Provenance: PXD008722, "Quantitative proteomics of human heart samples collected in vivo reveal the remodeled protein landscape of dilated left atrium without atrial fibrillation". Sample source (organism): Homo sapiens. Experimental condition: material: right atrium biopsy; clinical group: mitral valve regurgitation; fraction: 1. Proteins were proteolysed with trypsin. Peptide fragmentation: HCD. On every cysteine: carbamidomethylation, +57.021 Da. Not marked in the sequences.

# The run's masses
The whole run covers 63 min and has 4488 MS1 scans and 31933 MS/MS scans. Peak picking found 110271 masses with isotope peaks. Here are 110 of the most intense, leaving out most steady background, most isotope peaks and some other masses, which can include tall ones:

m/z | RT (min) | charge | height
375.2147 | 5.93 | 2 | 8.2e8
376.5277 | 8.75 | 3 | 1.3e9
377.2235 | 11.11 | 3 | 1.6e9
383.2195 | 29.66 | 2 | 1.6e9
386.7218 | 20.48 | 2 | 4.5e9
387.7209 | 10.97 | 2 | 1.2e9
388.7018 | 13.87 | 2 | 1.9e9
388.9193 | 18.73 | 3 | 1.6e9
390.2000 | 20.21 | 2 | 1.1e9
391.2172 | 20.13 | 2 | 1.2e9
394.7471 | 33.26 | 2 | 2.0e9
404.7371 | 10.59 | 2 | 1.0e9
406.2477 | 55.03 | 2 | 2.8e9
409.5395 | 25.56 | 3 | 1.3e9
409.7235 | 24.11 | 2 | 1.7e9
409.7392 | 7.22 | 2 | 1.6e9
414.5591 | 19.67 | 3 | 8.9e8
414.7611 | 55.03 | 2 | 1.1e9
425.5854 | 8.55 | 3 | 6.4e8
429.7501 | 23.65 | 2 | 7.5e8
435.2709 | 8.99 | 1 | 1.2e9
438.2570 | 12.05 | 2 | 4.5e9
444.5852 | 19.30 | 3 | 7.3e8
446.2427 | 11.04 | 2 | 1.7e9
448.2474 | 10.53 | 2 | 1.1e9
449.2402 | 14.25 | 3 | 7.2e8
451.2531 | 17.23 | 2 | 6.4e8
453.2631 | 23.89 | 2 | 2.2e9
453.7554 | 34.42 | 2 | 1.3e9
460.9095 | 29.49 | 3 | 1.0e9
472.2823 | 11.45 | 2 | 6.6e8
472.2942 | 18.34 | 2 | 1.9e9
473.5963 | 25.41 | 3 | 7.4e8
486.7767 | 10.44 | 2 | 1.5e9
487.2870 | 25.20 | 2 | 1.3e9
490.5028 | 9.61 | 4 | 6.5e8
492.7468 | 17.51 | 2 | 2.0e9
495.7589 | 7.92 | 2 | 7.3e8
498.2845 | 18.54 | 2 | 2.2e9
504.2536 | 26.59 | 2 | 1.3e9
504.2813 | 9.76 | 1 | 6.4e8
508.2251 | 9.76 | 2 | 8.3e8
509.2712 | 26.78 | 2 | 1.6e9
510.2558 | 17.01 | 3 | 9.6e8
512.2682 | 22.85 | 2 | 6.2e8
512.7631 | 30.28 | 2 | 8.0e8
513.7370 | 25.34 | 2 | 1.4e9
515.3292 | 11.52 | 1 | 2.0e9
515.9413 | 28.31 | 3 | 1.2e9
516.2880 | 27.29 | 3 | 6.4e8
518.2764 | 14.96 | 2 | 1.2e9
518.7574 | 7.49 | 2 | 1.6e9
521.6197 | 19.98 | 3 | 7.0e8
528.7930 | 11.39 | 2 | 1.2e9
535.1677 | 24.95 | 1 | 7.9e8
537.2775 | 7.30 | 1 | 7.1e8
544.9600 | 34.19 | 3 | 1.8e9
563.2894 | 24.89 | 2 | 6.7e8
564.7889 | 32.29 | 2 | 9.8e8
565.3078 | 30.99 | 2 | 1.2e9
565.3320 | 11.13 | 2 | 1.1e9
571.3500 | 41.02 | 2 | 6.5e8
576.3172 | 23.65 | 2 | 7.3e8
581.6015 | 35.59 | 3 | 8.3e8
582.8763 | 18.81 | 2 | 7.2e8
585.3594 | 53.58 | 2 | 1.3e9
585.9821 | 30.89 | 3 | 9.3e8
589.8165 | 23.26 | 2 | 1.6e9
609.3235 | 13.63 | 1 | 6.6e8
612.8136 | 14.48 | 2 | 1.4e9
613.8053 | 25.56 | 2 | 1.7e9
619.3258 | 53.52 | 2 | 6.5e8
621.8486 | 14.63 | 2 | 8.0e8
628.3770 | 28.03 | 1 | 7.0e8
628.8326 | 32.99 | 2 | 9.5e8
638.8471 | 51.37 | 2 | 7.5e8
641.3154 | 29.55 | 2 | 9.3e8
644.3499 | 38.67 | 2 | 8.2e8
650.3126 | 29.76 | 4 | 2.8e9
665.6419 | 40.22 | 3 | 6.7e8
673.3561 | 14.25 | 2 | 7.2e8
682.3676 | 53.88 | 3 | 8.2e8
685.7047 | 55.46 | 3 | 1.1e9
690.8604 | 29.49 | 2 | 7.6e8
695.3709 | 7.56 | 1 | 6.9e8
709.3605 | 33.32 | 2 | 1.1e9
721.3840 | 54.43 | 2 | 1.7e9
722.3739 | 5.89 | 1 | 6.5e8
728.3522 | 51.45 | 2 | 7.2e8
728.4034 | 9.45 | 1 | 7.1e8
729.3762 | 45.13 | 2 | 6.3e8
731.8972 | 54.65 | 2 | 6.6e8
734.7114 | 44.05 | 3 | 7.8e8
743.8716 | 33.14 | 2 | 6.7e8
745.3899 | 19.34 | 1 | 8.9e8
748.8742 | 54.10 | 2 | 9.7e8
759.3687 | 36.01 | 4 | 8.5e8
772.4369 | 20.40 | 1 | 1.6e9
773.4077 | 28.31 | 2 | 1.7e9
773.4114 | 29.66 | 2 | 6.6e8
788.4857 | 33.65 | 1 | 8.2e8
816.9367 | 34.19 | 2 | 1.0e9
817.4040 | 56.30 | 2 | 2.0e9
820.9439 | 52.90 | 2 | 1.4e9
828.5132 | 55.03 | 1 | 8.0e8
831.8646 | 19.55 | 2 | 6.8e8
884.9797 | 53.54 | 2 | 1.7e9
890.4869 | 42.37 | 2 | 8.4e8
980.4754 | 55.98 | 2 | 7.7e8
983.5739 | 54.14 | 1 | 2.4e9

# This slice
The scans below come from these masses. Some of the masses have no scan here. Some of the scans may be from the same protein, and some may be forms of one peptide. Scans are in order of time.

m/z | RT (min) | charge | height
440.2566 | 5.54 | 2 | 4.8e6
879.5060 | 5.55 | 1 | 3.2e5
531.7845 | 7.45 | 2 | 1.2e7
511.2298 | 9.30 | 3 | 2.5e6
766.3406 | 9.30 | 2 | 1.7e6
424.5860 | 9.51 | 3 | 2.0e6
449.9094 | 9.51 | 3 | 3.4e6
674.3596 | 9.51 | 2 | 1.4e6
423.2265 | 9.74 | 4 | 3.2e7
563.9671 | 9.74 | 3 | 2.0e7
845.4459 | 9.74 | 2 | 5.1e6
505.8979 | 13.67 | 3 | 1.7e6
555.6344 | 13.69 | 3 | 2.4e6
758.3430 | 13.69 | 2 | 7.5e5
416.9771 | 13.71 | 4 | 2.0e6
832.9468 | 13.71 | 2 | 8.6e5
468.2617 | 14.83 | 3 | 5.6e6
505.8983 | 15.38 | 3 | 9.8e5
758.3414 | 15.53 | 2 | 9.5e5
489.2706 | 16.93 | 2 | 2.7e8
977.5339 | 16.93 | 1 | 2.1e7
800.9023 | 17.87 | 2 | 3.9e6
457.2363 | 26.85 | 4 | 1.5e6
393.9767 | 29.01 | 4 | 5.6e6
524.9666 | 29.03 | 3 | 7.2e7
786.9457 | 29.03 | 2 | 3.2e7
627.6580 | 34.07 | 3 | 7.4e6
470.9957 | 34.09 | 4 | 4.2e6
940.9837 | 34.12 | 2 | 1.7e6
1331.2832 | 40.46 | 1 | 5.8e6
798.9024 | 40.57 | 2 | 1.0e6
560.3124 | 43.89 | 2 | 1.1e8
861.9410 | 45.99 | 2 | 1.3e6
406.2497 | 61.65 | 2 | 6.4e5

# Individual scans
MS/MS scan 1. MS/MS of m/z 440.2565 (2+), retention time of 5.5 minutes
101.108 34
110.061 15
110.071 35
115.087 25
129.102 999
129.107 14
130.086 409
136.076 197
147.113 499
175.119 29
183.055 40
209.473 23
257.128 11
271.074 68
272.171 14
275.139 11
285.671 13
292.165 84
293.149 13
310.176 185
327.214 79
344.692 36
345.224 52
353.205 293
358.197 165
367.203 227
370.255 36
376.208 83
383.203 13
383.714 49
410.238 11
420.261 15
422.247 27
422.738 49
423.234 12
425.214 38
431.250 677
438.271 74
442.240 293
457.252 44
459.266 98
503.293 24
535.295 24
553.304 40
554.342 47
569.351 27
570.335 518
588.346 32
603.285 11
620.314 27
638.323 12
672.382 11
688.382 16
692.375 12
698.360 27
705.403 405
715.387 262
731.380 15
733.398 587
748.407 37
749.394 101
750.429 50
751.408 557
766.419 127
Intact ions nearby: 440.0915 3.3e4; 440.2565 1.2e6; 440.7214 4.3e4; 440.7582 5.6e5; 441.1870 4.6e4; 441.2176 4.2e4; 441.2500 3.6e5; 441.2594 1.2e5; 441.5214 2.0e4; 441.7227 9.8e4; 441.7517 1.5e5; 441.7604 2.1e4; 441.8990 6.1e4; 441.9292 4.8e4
Hits:
1) LGRDKYK | secure
Source protein: Moesin (MSN, P26038)
Labelled peaks: 101.108: imm. K, 129.102: y1-H2O, 130.086: y1-NH3, 136.076: imm. Y, 147.113: y1, 285.671: b5++, 292.165: y2-H2O, 293.149: y2-NH3, 310.176: y2, 327.214: b3, 358.197: b6-H2O++, 367.203: b6++, 383.714: y6++, 420.261: y3-H2O, 425.214: b4-NH3, 431.250: precursor-H2O++, 438.271: y3, 442.240: b4, 457.252: internal GRDK, 570.335: b5, 692.375: y5-NH3, 705.403: a6, 715.387: b6-H2O, 733.398: b6, 748.407: y6-H2O, 749.394: y6-NH3, 766.419: y6

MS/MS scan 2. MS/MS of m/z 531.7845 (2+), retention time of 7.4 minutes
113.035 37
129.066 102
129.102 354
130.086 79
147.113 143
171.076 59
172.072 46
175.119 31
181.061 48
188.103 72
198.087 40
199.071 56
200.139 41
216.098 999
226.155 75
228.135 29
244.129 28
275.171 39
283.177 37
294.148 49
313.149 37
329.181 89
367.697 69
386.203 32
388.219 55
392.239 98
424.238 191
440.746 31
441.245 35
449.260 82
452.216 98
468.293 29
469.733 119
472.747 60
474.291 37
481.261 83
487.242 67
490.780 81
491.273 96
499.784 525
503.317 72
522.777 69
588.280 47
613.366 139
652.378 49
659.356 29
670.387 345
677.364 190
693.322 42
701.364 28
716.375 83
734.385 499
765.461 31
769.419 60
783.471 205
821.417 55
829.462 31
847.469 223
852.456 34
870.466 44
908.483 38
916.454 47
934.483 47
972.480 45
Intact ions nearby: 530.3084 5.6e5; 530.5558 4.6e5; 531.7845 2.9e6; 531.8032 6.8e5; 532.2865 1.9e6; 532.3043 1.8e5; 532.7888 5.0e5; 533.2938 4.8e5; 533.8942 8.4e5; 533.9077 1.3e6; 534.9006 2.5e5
Hits:
1) TNLGPKGTM[+15.9949]K | secure
Source protein: T-complex protein 1 subunit zeta (CCT6A, P40227) (or a close relative)
Labelled peaks: 129.102: y1-H2O, 130.086: y1-NH3, 147.113: y1, 188.103: a2, 198.087: b2-H2O, 199.071: b2-NH3, 200.139: internal NL-CO, 216.098: b2, 226.155: internal PK, 228.135: internal NL, 283.177: internal GPK, 294.148: y2, 329.181: b3, 367.697: y7++, 386.203: b4, 388.219: y4-CH4SO, 392.239: y8-CH4SO++, 424.238: y8++, 449.260: y9-CH4SO++, 452.216: y4, 472.747: y9-NH3++, 481.261: y9++, 499.784: precursor-CH4SO++, 522.777: precursor-H2O++, 613.366: y6-CH4SO, 659.356: y6-H2O, 670.387: y7-CH4SO, 677.364: y6, 716.375: y7-H2O, 734.385: y7, 769.419: b8, 783.471: y8-CH4SO, 829.462: y8-H2O, 847.469: y8, 852.456: b9-CH4SO, 916.454: b9

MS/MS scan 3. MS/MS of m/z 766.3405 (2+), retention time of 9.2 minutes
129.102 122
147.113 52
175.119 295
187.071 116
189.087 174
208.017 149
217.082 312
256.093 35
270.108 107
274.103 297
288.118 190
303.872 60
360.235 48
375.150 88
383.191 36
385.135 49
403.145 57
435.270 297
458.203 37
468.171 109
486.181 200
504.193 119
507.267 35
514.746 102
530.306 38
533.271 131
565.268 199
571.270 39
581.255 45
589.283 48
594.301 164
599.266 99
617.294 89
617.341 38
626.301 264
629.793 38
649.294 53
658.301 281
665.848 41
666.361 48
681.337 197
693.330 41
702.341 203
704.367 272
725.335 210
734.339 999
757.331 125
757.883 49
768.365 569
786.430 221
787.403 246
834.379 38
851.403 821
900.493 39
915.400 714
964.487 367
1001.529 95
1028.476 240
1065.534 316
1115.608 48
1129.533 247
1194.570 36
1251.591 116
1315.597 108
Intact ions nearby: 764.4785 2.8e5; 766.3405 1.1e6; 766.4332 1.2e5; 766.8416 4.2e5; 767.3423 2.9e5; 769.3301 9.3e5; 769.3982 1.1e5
Hits:
1) SEGETIM[+15.9949]SSSM[+15.9949]GKR | secure
Source protein: Coatomer subunit delta (ARCN1, P48444)
Labelled peaks: 175.119: y1, 187.071: internal EG, 189.087: a2, 217.082: b2, 256.093: b3-H2O, 270.108: internal GET-H2O, 274.103: b3, 288.118: internal GET, 360.235: y3, 375.150: a4, 385.135: b4-H2O, 403.145: b4, 458.203: y8++, 486.181: b5-H2O, 504.193: b5, 507.267: y4, 514.746: y9++, 530.306: y5-CH4SO, 533.271: y10-CH4SO++, 565.268: y10++, 594.301: y5, 599.266: b6-H2O, 626.301: y12-CH4SO++, 629.793: y11++, 649.294: y12-H2O++, 658.301: y12++, 681.337: y6, 704.367: y7-CH4SO, 734.339: precursor-CH4SO++, 757.331: precursor-H2O++, 768.365: y7, 851.403: y8-CH4SO, 915.400: y8, 964.487: y9-CH4SO, 1028.476: y9, 1065.534: y10-CH4SO, 1129.533: y10, 1194.570: y11-CH4SO, 1251.591: y12-CH4SO, 1315.597: y12

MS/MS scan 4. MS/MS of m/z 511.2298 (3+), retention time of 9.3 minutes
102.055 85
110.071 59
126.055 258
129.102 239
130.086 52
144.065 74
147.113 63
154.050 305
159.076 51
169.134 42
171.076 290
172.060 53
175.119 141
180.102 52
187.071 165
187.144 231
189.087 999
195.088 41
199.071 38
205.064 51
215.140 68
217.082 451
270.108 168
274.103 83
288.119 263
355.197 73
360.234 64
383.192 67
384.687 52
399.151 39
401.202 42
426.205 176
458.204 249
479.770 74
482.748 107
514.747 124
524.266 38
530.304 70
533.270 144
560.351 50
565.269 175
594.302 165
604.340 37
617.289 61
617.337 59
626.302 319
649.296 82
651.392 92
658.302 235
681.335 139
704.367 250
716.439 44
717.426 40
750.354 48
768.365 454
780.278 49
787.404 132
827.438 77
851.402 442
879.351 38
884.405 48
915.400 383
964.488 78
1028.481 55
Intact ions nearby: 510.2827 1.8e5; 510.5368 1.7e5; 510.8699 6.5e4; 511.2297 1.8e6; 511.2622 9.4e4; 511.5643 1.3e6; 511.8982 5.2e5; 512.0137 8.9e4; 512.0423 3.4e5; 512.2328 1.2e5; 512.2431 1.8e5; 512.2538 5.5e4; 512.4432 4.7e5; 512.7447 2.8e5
The same neutral mass as scan 3, in a different charge state and at about the same time. Shared peaks include that scan's y6, y7, y8, y8++, y9, y9++, y10++ and y12++.
Hits:
1) SEGETIM[+15.9949]SSSM[+15.9949]GKR | secure
Source protein: Coatomer subunit delta (ARCN1, P48444)
Labelled peaks: 102.055: imm. E, 159.076: internal EG-CO, 175.119: y1, 187.071: internal EG, 187.144: internal TI-CO, 189.087: a2, 199.071: b2-H2O, 205.064: internal M[+15.9949]G, 215.140: internal TI, 217.082: b2, 270.108: internal GET-H2O, 274.103: b3, 288.119: internal GET, 360.234: y3, 384.687: y7++, 401.202: internal GETI, 426.205: y8-CH4SO++, 458.204: y8++, 482.748: y9-CH4SO++, 514.747: y9++, 530.304: y5-CH4SO, 533.270: y10-CH4SO++, 565.269: y10++, 594.302: y5, 617.337: y6-CH4SO, 626.302: y12-CH4SO++, 649.296: y12-H2O++, 658.302: y12++, 681.335: y6, 704.367: y7-CH4SO, 750.354: y7-H2O, 768.365: y7, 851.402: y8-CH4SO, 915.400: y8, 964.488: y9-CH4SO, 1028.481: y9

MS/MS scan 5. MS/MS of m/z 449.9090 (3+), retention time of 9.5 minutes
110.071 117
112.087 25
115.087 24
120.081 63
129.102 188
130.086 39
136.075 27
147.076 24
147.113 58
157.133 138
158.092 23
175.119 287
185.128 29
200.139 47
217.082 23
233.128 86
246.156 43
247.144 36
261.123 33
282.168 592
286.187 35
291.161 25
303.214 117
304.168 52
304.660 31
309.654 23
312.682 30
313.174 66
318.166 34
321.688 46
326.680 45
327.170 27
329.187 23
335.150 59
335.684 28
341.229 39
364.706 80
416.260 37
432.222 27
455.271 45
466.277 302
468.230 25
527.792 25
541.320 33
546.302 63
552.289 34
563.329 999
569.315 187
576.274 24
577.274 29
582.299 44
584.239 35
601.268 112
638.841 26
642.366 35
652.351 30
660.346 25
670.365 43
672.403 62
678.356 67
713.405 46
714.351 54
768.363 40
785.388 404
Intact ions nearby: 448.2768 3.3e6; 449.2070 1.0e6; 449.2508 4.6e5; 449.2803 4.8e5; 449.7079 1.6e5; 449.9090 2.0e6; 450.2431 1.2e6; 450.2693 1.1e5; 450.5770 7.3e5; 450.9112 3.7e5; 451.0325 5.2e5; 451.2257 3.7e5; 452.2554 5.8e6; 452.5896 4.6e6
Hits:
1) ALRNNTDPYKR | secure
Source protein: Nuclear pore complex protein Nup93 (NUP93, Q8N1F7)
Labelled peaks: 112.087: imm. R-NH3, 136.075: imm. Y, 157.133: a2, 158.092: y1-NH3, 175.119: y1, 185.128: b2, 217.082: internal TD, 233.128: internal PY-CO, 261.123: internal PY, 282.168: y4++, 286.187: y2-NH3, 303.214: y2, 326.680: b6-H2O++, 327.170: b6-NH3++, 335.684: b6++, 341.229: b3, 455.271: b4, 466.277: y3, 541.320: a5, 546.302: y4-NH3, 552.289: b5-NH3, 563.329: y4, 569.315: b5, 582.299: y9++, 638.841: y10++, 642.366: a6, 652.351: b6-H2O, 660.346: y5-H2O, 670.365: b6, 678.356: y5, 768.363: b7-NH3, 785.388: b7

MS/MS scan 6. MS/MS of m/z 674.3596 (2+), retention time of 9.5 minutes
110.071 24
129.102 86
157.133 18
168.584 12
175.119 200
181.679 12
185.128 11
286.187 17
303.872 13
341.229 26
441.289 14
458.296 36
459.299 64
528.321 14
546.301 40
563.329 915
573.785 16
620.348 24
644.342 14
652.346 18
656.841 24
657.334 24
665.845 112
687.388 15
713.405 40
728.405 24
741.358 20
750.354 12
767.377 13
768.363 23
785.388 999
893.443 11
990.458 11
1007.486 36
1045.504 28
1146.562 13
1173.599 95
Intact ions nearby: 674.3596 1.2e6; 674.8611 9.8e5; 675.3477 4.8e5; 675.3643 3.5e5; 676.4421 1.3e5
Same neutral mass as scan 5, at another charge and at about the same time. Recurring here: scan 5's b2, b3, b7, y1 and y4.
Hits:
1) ALRNNTDPYKR | secure
Source protein: Nuclear pore complex protein Nup93 (NUP93, Q8N1F7)
Labelled peaks: 157.133: a2, 175.119: y1, 185.128: b2, 286.187: y2-NH3, 341.229: b3, 546.301: y4-NH3, 563.329: y4, 573.785: y9-NH3++, 652.346: b6-H2O, 665.845: precursor-NH3++, 767.377: b7-H2O, 768.363: b7-NH3, 785.388: b7, 893.443: y7, 990.458: y8-NH3, 1007.486: y8, 1045.504: b9, 1146.562: y9-NH3, 1173.599: b10

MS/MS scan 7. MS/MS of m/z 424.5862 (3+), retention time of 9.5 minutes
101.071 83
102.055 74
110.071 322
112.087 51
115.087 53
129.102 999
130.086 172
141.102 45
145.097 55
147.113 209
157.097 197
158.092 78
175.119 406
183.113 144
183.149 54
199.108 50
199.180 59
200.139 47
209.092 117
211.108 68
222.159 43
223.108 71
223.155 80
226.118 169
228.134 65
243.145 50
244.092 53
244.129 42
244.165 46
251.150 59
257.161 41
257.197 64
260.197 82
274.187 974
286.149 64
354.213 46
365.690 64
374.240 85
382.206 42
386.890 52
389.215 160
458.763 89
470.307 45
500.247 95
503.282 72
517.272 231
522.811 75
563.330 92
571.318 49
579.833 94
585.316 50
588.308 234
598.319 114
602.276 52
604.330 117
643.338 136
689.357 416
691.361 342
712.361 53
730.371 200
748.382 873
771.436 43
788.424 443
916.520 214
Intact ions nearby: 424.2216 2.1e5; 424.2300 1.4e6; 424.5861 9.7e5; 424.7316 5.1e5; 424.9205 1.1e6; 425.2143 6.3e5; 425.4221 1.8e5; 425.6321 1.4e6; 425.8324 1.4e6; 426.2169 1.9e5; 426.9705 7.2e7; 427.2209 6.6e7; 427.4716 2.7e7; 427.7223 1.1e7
Hits:
1) LNKKVTAQDVR | secure
Source protein: Moesin (MSN, P26038)
Labelled peaks: 101.071: imm. Q, 112.087: imm. R-NH3, 158.092: y1-NH3, 175.119: y1, 200.139: a2, 211.108: b2-NH3, 228.134: b2, 257.161: y2-NH3, 274.187: y2, 386.890: y10+++, 389.215: y3, 458.763: y8++, 470.307: internal NKKV, 500.247: y4-NH3, 517.272: y4, 522.811: y9++, 571.318: y10-NH3++, 579.833: y10++, 588.308: y5, 689.357: y6, 788.424: y7, 916.520: y8

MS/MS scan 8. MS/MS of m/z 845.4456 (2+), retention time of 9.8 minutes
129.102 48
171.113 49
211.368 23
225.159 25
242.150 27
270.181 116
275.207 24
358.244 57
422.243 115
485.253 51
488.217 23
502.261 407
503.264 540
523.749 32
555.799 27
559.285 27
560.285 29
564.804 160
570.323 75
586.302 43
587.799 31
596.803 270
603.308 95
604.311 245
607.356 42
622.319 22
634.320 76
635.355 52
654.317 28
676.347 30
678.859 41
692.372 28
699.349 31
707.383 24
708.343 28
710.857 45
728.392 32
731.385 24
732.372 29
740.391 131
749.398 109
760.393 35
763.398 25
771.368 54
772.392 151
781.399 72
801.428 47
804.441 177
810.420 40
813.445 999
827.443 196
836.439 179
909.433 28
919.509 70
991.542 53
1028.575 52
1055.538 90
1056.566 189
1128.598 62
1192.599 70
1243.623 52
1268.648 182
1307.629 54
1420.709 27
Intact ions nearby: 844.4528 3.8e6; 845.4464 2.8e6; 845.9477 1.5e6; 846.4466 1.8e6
Hits:
1) GLVLDHGARHPDM[+15.9949]KK | secure
Source protein: T-complex protein 1 subunit zeta (CCT6A, P40227) (or a close relative)
Labelled peaks: 129.102: y1-H2O, 171.113: b2, 270.181: b3, 275.207: y2, 358.244: y3-CH4SO, 422.243: y3, 488.217: internal PDM[+15.9949]K, 564.804: y10-CH4SO++, 570.323: y5-CH4SO, 587.799: y10-H2O++, 596.803: y10++, 607.356: a6, 622.319: y11-CH4SO++, 634.320: y5, 635.355: b6, 654.317: y11++, 678.859: y12-CH4SO++, 692.372: b7, 707.383: y6-CH4SO, 708.343: b13++, 710.857: y12++, 728.392: y13-CH4SO++, 760.393: y13++, 772.392: b14++, 813.445: precursor-CH4SO++, 836.439: precursor-H2O++, 919.509: b9, 991.542: y9-CH4SO, 1028.575: a10, 1055.538: y9, 1056.566: b10, 1128.598: y10-CH4SO, 1192.599: y10, 1243.623: y11-CH4SO, 1268.648: b12, 1307.629: y11, 1420.709: y12

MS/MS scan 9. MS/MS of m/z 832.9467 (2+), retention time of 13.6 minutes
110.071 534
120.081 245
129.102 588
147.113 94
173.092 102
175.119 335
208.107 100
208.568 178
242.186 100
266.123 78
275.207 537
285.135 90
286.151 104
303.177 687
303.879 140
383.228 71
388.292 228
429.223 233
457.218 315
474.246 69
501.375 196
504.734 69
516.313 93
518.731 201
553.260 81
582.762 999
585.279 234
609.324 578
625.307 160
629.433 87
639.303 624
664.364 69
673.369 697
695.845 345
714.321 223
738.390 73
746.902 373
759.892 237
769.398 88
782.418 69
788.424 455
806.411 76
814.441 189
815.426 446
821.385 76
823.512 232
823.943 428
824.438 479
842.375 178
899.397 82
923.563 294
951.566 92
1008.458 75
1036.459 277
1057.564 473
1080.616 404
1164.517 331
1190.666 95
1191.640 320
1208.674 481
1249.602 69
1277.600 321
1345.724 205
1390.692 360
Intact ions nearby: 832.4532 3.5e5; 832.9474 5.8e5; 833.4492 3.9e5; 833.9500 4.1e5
Hits:
1) TAFHQEQGHQLLKK | secure
Source protein: Thiopurine S-methyltransferase (TPMT, P51580)
Labelled peaks: 110.071: imm. H, 120.081: imm. F, 129.102: y1-H2O, 147.113: y1, 173.092: b2, 242.186: internal LK, 266.123: internal HQ, 275.207: y2, 285.135: internal FH, 388.292: y3, 429.223: a4, 457.218: b4, 501.375: y4, 518.731: b9++, 582.762: b10++, 585.279: b5, 629.433: y5, 639.303: b11++, 664.364: y11-H2O++, 673.369: y11++, 695.845: b12++, 714.321: b6, 738.390: y12-NH3++, 746.902: y12++, 759.892: b13++, 782.418: y13++, 823.512: y7, 823.943: precursor-H2O++, 824.438: precursor-NH3++, 842.375: b7, 899.397: b8, 951.566: y8, 1008.458: a9, 1036.459: b9, 1080.616: y9, 1164.517: b10, 1190.666: y10-H2O, 1191.640: y10-NH3, 1208.674: y10, 1249.602: a11, 1277.600: b11, 1345.724: y11, 1390.692: b12

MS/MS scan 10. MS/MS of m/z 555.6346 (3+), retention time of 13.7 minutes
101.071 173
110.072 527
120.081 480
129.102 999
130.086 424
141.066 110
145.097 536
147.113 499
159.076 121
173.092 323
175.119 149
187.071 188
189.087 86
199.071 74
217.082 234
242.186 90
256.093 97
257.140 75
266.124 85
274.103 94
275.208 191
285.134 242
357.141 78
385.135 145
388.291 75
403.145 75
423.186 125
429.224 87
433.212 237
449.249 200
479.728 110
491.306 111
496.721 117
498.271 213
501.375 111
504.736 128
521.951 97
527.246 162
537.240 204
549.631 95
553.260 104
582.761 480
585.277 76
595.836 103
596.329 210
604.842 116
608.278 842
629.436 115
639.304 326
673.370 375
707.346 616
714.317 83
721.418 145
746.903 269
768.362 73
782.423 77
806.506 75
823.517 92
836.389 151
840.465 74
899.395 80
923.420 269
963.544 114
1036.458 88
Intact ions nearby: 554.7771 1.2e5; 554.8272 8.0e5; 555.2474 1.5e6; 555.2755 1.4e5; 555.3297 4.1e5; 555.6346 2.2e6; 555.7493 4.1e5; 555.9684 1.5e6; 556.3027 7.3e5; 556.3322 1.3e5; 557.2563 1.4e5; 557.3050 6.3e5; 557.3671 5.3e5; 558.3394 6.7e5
The same neutral mass as scan 9, at another charge and at about the same time. Shared peaks include that scan's y2, y3, y4, y5, y7, y11++, y12++ and y13++.
Hits:
1) TAFHQEQGHQLLKK | secure
Source protein: Thiopurine S-methyltransferase (TPMT, P51580)
Labelled peaks: 101.071: imm. Q, 110.072: imm. H, 120.081: imm. F, 129.102: y1-H2O, 130.086: y1-NH3, 145.097: a2, 147.113: y1, 173.092: b2, 242.186: internal LK, 257.140: internal FH-CO, 266.124: internal HQ, 275.208: y2, 285.134: internal FH, 388.291: y3, 449.249: y11+++, 498.271: y12+++, 501.375: y4, 521.951: y13+++, 549.631: precursor-H2O+++, 582.761: b10++, 585.277: b5, 595.836: y10-H2O++, 596.329: y10-NH3++, 604.842: y10++, 629.436: y5, 639.304: b11++, 673.370: y11++, 714.317: b6, 746.903: y12++, 782.423: y13++, 823.517: y7, 899.395: b8, 1036.458: b9

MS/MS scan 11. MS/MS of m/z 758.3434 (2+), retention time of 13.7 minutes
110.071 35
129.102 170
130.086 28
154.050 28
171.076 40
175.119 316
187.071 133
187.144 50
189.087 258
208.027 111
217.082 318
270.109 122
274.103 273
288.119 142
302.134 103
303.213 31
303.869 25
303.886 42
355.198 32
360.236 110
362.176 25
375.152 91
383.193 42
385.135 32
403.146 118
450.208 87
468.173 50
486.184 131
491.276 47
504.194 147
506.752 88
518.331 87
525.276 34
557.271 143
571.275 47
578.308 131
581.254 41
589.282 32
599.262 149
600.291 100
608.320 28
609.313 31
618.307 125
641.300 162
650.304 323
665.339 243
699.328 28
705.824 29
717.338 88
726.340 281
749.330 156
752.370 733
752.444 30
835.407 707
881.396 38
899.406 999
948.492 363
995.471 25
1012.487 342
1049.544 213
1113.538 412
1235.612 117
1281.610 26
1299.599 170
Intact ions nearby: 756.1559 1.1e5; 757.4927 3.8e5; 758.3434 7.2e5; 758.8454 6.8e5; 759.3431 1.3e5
Against scan 3, this peptide measures about 15.99 Da lighter. Shared peaks include that scan's b2, b3, b4, b5, y1 and y3. Shifted by that mass: that scan's y4 to 491.276, y5 to 578.308, y6 to 665.339, y7 to 752.370, y8 to 899.406.
Hits:
1) SEGETIM[+15.9949]SSSMGKR | secure
Source protein: Coatomer subunit delta (ARCN1, P48444)
Labelled peaks: 175.119: y1, 187.071: internal EG, 189.087: a2, 217.082: b2, 270.109: internal GET-H2O, 274.103: b3, 288.119: internal GET, 303.213: y2, 360.236: y3, 362.176: internal TIM[+15.9949], 375.152: a4, 385.135: b4-H2O, 403.146: b4, 450.208: y8++, 486.184: b5-H2O, 491.276: y4, 504.194: b5, 506.752: y9++, 525.276: y10-CH4SO++, 557.271: y10++, 578.308: y5, 599.262: b6-H2O, 618.307: y12-CH4SO++, 641.300: y12-H2O++, 650.304: y12++, 665.339: y6, 705.824: y13-H2O++, 726.340: precursor-CH4SO++, 749.330: precursor-H2O++, 752.370: y7, 835.407: y8-CH4SO, 881.396: y8-H2O, 899.406: y8, 948.492: y9-CH4SO, 995.471: y9-NH3, 1012.487: y9, 1049.544: y10-CH4SO, 1113.538: y10, 1235.612: y12-CH4SO, 1299.599: y12

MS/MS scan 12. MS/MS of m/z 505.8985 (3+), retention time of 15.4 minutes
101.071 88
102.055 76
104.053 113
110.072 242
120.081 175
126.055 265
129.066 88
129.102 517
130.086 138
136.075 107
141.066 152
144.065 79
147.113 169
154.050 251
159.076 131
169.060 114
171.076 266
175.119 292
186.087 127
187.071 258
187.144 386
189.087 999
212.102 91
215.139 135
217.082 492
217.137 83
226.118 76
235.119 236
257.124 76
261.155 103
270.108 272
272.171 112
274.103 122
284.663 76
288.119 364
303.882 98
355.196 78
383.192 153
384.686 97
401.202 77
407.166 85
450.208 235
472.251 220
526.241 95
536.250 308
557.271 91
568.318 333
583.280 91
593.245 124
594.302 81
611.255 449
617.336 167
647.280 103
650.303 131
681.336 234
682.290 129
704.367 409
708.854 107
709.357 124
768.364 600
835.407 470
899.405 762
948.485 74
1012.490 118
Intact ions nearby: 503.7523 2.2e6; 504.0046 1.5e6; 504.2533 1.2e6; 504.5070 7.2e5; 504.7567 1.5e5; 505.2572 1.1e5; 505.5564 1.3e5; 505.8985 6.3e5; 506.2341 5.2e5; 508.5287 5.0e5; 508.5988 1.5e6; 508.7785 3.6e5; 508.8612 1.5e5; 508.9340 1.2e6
The same neutral mass as scan 11, at another charge, but 2 min later. A modification may sit on another residue here, which would move the fragments between the two sites. Recurring here: scan 11's b2, b3, y1, y8, y8++, y9, y10++ and y12++.
Hits:
1) SEGETIMSSSM[+15.9949]GKR | secure
Source protein: Coatomer subunit delta (ARCN1, P48444)
Labelled peaks: 102.055: imm. E, 104.053: imm. M, 175.119: y1, 189.087: a2, 217.082: b2, 270.108: internal GET-H2O, 274.103: b3, 288.119: internal GET, 384.686: y7++, 401.202: internal GETI, 450.208: y8++, 557.271: y10++, 594.302: y5, 617.336: y6-CH4SO, 650.303: y12++, 681.336: y6, 704.367: y7-CH4SO, 768.364: y7, 835.407: y8-CH4SO, 899.405: y8, 948.485: y9-CH4SO, 1012.490: y9

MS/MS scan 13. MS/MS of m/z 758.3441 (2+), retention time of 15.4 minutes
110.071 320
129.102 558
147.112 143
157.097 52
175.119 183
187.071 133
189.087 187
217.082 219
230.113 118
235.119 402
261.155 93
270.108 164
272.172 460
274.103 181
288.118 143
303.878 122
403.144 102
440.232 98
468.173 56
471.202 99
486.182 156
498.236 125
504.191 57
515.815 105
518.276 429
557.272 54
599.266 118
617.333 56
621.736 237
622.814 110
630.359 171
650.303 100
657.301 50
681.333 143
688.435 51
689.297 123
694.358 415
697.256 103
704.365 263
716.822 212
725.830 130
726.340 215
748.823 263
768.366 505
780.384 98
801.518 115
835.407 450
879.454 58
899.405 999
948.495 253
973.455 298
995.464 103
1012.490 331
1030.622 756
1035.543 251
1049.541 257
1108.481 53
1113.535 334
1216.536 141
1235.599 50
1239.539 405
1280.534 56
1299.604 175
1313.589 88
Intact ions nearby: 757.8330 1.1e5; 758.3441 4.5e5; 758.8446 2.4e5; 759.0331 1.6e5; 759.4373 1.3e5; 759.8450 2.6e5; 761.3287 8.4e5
Same neutral mass as scan 12, in a different charge state and at about the same time. Recurring here: that scan's b3, y1, y6, y7, y8, y9, y10++ and y12++.
Hits:
1) SEGETIMSSSM[+15.9949]GKR | secure
Source protein: Coatomer subunit delta (ARCN1, P48444)
Labelled peaks: 175.119: y1, 189.087: a2, 217.082: b2, 270.108: internal GET-H2O, 274.103: b3, 288.118: internal GET, 403.144: b4, 486.182: b5-H2O, 498.236: y9-NH3++, 504.191: b5, 557.272: y10++, 599.266: b6-H2O, 617.333: y6-CH4SO, 650.303: y12++, 681.333: y6, 704.365: y7-CH4SO, 726.340: precursor-CH4SO++, 768.366: y7, 835.407: y8-CH4SO, 899.405: y8, 948.495: y9-CH4SO, 995.464: y9-NH3, 1012.490: y9, 1049.541: y10-CH4SO, 1113.535: y10, 1235.599: y12-CH4SO, 1299.604: y12

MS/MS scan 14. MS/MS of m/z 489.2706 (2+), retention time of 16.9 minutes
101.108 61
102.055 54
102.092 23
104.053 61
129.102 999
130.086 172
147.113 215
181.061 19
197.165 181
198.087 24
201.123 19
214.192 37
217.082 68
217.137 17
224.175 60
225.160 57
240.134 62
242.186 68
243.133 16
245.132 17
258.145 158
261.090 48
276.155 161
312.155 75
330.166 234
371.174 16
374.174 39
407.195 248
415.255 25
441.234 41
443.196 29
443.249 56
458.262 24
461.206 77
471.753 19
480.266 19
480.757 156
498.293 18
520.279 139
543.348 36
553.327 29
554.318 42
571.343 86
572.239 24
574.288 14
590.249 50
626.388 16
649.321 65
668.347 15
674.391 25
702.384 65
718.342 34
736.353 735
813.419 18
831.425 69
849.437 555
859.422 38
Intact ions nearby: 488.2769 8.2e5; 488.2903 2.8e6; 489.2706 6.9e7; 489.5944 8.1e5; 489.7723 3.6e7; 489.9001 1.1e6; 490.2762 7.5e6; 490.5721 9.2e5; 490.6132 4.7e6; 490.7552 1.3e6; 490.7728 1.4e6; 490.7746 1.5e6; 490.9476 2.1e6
Hits:
1) KLSEIMEK | secure
Source protein: Adenylate kinase isoenzyme 1 (AK1, P00568)
Labelled peaks: 101.108: a1, 102.055: imm. E, 104.053: imm. M, 129.102: y1-H2O, 130.086: y1-NH3, 147.113: y1, 201.123: internal LS, 214.192: a2, 217.082: internal SE, 217.137: internal IM-CO, 224.175: b2-H2O, 225.160: b2-NH3, 242.186: b2, 243.133: internal EI, 245.132: internal IM, 258.145: y2-H2O, 261.090: internal ME, 276.155: y2, 312.155: internal LSE-H2O, 330.166: internal LSE, 374.174: internal EIM, 407.195: y3, 441.234: b4-NH3, 443.249: internal LSEI, 458.262: b4, 461.206: internal SEIM, 480.266: precursor-H2O++, 480.757: precursor-NH3++, 520.279: y4, 543.348: a5, 554.318: b5-NH3, 571.343: b5, 649.321: y5, 674.391: a6, 702.384: b6, 718.342: y6-H2O, 736.353: y6, 813.419: b7-H2O, 831.425: b7, 849.437: y7

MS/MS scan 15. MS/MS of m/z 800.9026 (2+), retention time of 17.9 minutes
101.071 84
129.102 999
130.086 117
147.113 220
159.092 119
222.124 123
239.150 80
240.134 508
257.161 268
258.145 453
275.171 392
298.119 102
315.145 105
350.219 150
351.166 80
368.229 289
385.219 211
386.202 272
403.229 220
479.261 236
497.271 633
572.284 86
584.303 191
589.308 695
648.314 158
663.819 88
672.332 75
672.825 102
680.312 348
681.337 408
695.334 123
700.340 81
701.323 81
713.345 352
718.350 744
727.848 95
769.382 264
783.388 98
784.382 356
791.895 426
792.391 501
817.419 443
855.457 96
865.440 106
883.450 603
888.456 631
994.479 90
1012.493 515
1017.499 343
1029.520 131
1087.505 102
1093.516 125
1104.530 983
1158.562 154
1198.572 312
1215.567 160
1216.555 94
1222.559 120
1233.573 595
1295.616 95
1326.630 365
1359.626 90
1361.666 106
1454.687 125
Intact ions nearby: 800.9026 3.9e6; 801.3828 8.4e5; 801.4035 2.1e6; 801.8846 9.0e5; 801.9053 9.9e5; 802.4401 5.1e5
Hits:
1) [-17.0265]-QKKESEAVEWQQK | secure
Source protein: Moesin (MSN, P26038)
Labelled peaks: 101.071: imm. Q, 129.102: y1-H2O, 130.086: y1-NH3, 147.113: y1, 159.092: imm. W, 222.124: b2-H2O, 240.134: b2, 257.161: y2-H2O, 258.145: y2-NH3, 275.171: y2, 315.145: internal WQ, 350.219: b3-H2O, 368.229: b3, 385.219: y3-H2O, 386.202: y3-NH3, 403.229: y3, 479.261: b4-H2O, 497.271: b4, 572.284: y4-NH3, 584.303: b5, 589.308: y4, 663.819: b11++, 672.332: y11-H2O++, 672.825: y11-NH3++, 681.337: y11++, 695.334: b6-H2O, 700.340: y5-H2O, 701.323: y5-NH3, 713.345: b6, 718.350: y5, 727.848: b12++, 784.382: b7, 791.895: precursor-H2O++, 792.391: precursor-NH3++, 817.419: y6, 855.457: a8, 865.440: b8-H2O, 883.450: b8, 888.456: y7, 994.479: b9-H2O, 1012.493: b9, 1017.499: y8, 1087.505: y9-NH3, 1104.530: y9, 1198.572: b10, 1215.567: y10-H2O, 1216.555: y10-NH3, 1233.573: y10, 1326.630: b11, 1361.666: y11, 1454.687: b12

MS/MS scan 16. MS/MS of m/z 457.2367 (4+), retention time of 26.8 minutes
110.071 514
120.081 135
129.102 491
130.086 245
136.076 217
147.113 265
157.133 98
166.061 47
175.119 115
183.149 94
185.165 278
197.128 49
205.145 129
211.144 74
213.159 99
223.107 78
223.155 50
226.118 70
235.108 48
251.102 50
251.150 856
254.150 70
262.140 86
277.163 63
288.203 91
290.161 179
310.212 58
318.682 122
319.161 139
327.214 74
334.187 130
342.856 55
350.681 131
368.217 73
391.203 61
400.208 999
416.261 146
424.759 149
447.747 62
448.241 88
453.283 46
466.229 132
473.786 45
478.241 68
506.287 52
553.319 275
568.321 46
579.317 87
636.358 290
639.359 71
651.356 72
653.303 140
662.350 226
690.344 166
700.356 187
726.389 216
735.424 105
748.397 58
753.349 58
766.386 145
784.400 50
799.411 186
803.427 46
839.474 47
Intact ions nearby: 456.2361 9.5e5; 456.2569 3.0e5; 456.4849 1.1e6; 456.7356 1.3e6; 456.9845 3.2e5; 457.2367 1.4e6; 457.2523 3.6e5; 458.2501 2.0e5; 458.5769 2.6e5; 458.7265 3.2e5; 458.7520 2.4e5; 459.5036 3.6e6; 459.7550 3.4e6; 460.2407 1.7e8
Hits:
1) SRSFTSSYAISAANHVK | probable
Source protein: cGMP-inhibited 3',5'-cyclic phosphodiesterase 3A (PDE3A, Q14432)
Labelled peaks: 110.071: imm. H, 120.081: imm. F, 129.102: y1-H2O, 130.086: y1-NH3, 136.076: imm. Y, 147.113: y1, 478.241: b4, 568.321: y5, 639.359: y6, 726.389: y7, 753.349: b7, 839.474: y8

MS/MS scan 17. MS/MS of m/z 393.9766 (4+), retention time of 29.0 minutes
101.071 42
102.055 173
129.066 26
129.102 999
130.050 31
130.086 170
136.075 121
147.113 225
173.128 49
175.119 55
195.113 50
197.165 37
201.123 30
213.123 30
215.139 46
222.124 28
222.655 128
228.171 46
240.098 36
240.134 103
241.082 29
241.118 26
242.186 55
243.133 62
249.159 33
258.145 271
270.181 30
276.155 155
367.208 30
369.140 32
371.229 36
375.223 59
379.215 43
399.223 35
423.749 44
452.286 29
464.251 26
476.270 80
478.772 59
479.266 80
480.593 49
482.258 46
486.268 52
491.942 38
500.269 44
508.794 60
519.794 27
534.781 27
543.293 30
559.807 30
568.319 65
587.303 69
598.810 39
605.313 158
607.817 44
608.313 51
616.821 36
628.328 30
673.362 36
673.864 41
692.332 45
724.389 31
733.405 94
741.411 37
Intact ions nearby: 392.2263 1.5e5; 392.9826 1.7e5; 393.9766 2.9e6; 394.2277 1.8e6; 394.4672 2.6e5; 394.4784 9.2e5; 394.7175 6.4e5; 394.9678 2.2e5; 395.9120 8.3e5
Hits:
1) VKLEEQLKETVEK | secure
Source protein: GrpE protein homolog 1, mitochondrial (GRPEL1, Q9HAV7)
Labelled peaks: 101.071: imm. Q, 102.055: imm. E, 129.102: y1-H2O, 130.086: y1-NH3, 147.113: y1, 228.171: b2, 258.145: y2-H2O, 276.155: y2, 367.208: y6++, 371.229: internal KLE, 375.223: y3, 423.749: y7++, 452.286: b4-H2O, 476.270: y4, 478.772: y8-H2O++, 479.266: y8-NH3++, 491.942: y12+++, 500.269: internal KLEE, 543.293: y9-H2O++, 587.303: y5-H2O, 605.313: y5, 607.817: y10-H2O++, 608.313: y10-NH3++, 616.821: y10++, 673.362: y11++, 673.864: y11++ isotope, 733.405: y6

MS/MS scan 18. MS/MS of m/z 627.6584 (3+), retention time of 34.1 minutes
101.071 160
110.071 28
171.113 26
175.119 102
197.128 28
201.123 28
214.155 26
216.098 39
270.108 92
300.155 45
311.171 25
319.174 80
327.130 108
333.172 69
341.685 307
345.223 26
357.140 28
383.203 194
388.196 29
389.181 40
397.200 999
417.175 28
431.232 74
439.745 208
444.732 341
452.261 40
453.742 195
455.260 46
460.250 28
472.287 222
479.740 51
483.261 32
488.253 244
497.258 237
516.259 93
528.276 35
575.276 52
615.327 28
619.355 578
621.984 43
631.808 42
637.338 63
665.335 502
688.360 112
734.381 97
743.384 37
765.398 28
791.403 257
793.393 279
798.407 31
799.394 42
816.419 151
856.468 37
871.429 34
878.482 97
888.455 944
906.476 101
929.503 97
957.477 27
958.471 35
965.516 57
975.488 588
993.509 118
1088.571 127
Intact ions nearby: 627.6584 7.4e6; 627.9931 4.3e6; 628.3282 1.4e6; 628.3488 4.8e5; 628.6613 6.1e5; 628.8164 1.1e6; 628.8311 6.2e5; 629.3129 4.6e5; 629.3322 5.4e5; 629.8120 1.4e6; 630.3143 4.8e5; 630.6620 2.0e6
Hits:
1) IEREHQISPGDFPSLR | secure
Source protein: EH domain-containing protein 1 (EHD1, Q9H4M9)
Labelled peaks: 101.071: imm. Q, 110.071: imm. H, 175.119: y1, 201.123: internal IS, 270.108: internal PGD, 333.172: b5++, 357.140: internal SPGD, 388.196: b6-H2O++, 397.200: b6++, 417.175: internal PGDF, 444.732: y8++, 453.742: b7++, 455.260: y4-NH3, 472.287: y4, 488.253: y9++, 497.258: b8++, 528.276: b4, 619.355: y5, 621.984: precursor-NH3+++, 631.808: b11++, 637.338: a5, 665.335: b5, 734.381: y6, 765.398: a6, 791.403: y7, 793.393: b6, 871.429: y8-NH3, 878.482: a7, 888.455: y8, 906.476: b7, 957.477: y9-H2O, 965.516: a8, 975.488: y9, 993.509: b8, 1088.571: y10
Probable co-eluting peptide: VAEVLQVPPM[+15.9949]R [z=2] - 171.113: b2, 300.155: b3, 516.259: y4, 615.327: y5, 743.384: y6, 856.468: y7

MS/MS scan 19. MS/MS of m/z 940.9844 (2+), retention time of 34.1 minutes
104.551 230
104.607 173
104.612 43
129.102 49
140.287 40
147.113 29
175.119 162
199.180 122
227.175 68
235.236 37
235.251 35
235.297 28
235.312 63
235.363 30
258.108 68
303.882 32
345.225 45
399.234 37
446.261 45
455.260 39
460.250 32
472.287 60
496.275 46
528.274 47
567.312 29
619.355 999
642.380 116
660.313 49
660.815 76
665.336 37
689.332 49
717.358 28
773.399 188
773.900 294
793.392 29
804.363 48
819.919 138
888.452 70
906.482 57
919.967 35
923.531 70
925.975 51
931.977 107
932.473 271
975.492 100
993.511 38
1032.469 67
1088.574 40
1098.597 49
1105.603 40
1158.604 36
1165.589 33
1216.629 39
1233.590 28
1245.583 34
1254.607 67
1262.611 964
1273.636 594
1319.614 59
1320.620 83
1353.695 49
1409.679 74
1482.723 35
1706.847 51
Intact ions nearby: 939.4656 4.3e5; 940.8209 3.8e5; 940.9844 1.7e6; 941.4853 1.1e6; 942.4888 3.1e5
Same neutral mass as scan 18, at another charge and at about the same time. Recurring here: scan 18's b7, b8, y1, y4, y5, y8, y9 and y10.
Hits:
1) IEREHQISPGDFPSLR | secure
Source protein: EH domain-containing protein 1 (EHD1, Q9H4M9)
Labelled peaks: 175.119: y1, 399.234: b3, 455.260: y4-NH3, 472.287: y4, 528.274: b4, 619.355: y5, 665.336: b5, 717.358: y6-NH3, 773.399: y7-H2O, 793.392: b6, 819.919: y14++, 888.452: y8, 906.482: b7, 931.977: precursor-H2O++, 932.473: precursor-NH3++, 975.492: y9, 993.511: b8, 1088.574: y10, 1216.629: y11, 1245.583: b11-NH3, 1262.611: b11, 1353.695: y12, 1409.679: b12, 1482.723: y13, 1706.847: b15

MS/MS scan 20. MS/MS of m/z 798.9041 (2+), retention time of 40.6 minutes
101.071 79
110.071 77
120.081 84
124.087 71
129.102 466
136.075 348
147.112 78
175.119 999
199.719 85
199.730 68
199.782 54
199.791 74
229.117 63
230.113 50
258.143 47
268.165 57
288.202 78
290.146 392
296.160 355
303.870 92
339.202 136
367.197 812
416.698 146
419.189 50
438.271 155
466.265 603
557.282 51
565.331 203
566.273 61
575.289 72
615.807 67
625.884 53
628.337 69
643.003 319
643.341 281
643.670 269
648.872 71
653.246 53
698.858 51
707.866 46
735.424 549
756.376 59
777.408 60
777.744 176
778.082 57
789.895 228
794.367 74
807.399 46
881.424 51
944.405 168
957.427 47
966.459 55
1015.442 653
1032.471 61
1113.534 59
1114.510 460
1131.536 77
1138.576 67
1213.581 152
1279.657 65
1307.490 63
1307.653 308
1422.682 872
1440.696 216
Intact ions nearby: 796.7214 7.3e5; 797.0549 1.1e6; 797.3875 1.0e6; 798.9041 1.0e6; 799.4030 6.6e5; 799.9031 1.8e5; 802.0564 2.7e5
Hits:
1) [-17.0265]-QALAVVAEQEREDR | secure
Source protein: Tumor necrosis factor alpha-induced protein 2 (TNFAIP2, Q03169)
Labelled peaks: 101.071: imm. Q, 175.119: y1, 268.165: a3, 290.146: y2, 296.160: b3, 339.202: a4, 367.197: b4, 419.189: y3, 438.271: a5, 466.265: b5, 557.282: y4-H2O, 565.331: b6, 566.273: y9++, 575.289: y4, 615.807: y10++, 698.858: y12-H2O++, 707.866: y12++, 789.895: precursor-H2O++, 944.405: y7-NH3, 1015.442: y8-NH3, 1032.471: y8, 1113.534: y9-H2O, 1114.510: y9-NH3, 1131.536: y9, 1213.581: y10-NH3, 1279.657: a12, 1307.653: b12, 1422.682: b13

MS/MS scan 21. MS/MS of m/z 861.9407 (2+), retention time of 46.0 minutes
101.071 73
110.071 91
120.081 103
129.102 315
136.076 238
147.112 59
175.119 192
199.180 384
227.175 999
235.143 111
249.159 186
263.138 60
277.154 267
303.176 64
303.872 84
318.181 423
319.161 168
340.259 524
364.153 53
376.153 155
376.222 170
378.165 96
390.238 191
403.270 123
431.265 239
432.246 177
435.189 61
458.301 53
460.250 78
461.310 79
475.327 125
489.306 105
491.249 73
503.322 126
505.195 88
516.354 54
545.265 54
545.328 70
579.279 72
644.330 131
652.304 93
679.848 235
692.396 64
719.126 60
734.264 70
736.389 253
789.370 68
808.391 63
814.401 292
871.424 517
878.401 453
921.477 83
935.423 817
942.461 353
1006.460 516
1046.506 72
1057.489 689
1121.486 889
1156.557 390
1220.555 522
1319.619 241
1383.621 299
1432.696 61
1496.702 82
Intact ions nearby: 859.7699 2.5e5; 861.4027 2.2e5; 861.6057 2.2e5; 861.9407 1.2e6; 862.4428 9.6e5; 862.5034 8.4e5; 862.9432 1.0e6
Hits:
1) LLLYVDAGPETM[+15.9949]TQR | secure
Source protein: Adenylate kinase isoenzyme 1 (AK1, P00568)
Labelled peaks: 101.071: imm. Q, 136.076: imm. Y, 175.119: y1, 199.180: a2, 227.175: b2, 235.143: internal YV-CO, 249.159: internal LY-CO, 263.138: internal YV, 277.154: internal LY, 303.176: y2, 340.259: b3, 376.222: internal LYV, 378.165: internal YVD, 390.238: internal LLY, 475.327: a4, 489.306: internal LLYV, 491.249: internal LYVD, 503.322: b4, 652.304: y5, 814.401: y7-CH4SO, 871.424: y8-CH4SO, 878.401: y7, 935.423: y8, 942.461: y9-CH4SO, 1006.460: y9, 1057.489: y10-CH4SO, 1121.486: y10, 1156.557: y11-CH4SO, 1220.555: y11, 1319.619: y12-CH4SO, 1383.621: y12, 1432.696: y13-CH4SO, 1496.702: y13

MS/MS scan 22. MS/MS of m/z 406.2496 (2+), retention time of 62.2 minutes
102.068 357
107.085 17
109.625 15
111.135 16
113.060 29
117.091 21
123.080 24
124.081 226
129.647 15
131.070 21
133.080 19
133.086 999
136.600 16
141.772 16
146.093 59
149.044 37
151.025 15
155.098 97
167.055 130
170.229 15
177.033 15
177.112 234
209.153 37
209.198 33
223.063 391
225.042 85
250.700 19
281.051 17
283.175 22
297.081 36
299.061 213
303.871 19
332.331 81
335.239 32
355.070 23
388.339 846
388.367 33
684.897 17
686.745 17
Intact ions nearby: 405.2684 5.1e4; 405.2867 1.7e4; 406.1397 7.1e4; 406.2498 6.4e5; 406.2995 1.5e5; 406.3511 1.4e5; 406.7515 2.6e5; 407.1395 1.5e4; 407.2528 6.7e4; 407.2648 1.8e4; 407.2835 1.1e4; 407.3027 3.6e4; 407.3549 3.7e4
Hits: none found

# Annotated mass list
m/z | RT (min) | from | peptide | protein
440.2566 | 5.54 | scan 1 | LGRDKYK | MSN
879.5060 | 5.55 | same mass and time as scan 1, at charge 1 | LGRDKYK | MSN
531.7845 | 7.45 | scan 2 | TNLGPKGTM[+15.9949]K | CCT6A (or a close relative)
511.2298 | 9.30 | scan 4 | SEGETIM[+15.9949]SSSM[+15.9949]GKR | ARCN1
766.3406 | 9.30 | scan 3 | SEGETIM[+15.9949]SSSM[+15.9949]GKR | ARCN1
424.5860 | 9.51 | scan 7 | LNKKVTAQDVR | MSN
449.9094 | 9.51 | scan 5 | ALRNNTDPYKR | NUP93
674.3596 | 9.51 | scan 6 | ALRNNTDPYKR | NUP93
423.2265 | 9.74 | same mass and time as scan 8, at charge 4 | GLVLDHGARHPDM[+15.9949]KK | CCT6A (or a close relative)
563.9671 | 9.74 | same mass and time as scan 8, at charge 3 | GLVLDHGARHPDM[+15.9949]KK | CCT6A (or a close relative)
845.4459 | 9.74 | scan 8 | GLVLDHGARHPDM[+15.9949]KK | CCT6A (or a close relative)
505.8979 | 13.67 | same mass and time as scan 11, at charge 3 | SEGETIM[+15.9949]SSSMGKR | ARCN1
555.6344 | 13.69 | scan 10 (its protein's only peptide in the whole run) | TAFHQEQGHQLLKK | TPMT (rests on one peptide)
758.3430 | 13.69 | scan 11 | SEGETIM[+15.9949]SSSMGKR | ARCN1
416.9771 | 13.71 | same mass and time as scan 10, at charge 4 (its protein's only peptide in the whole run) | TAFHQEQGHQLLKK | TPMT (rests on one peptide)
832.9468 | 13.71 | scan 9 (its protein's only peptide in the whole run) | TAFHQEQGHQLLKK | TPMT (rests on one peptide)
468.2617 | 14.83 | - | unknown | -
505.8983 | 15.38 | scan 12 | SEGETIMSSSM[+15.9949]GKR | ARCN1
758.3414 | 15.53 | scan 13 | SEGETIMSSSM[+15.9949]GKR | ARCN1
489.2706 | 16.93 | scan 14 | KLSEIMEK | AK1
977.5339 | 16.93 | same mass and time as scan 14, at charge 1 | KLSEIMEK | AK1
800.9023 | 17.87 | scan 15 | [-17.0265]-QKKESEAVEWQQK | MSN
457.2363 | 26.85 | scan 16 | SRSFTSSYAISAANHVK | PDE3A
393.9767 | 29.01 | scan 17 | VKLEEQLKETVEK | GRPEL1
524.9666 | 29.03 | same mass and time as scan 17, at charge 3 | VKLEEQLKETVEK | GRPEL1
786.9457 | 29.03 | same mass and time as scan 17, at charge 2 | VKLEEQLKETVEK | GRPEL1
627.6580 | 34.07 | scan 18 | IEREHQISPGDFPSLR | EHD1
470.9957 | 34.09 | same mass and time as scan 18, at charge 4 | IEREHQISPGDFPSLR | EHD1
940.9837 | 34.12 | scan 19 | IEREHQISPGDFPSLR | EHD1
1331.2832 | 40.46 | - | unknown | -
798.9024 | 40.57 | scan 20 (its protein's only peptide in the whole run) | [-17.0265]-QALAVVAEQEREDR | TNFAIP2 (rests on one peptide)
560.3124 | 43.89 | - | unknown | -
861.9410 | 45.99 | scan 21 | LLLYVDAGPETM[+15.9949]TQR | AK1
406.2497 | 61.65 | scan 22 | unknown | -

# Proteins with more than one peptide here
- Scans 1, 7 and 15: 3 peptides of Moesin (MSN, P26038). These scans cover residues 61-71, 436-448 and 551-557 of its 577 residues.
- Scans 2 and 8: 2 peptides of T-complex protein 1 subunit zeta (CCT6A, P40227). These scans cover residues 36-45 and 209-223 of its 531 residues. Each could also come from a close relative.
- Scans 14 and 21: 2 peptides of Adenylate kinase isoenzyme 1 (AK1, P00568). These scans cover residues 56-63 and 114-128 of its 194 residues.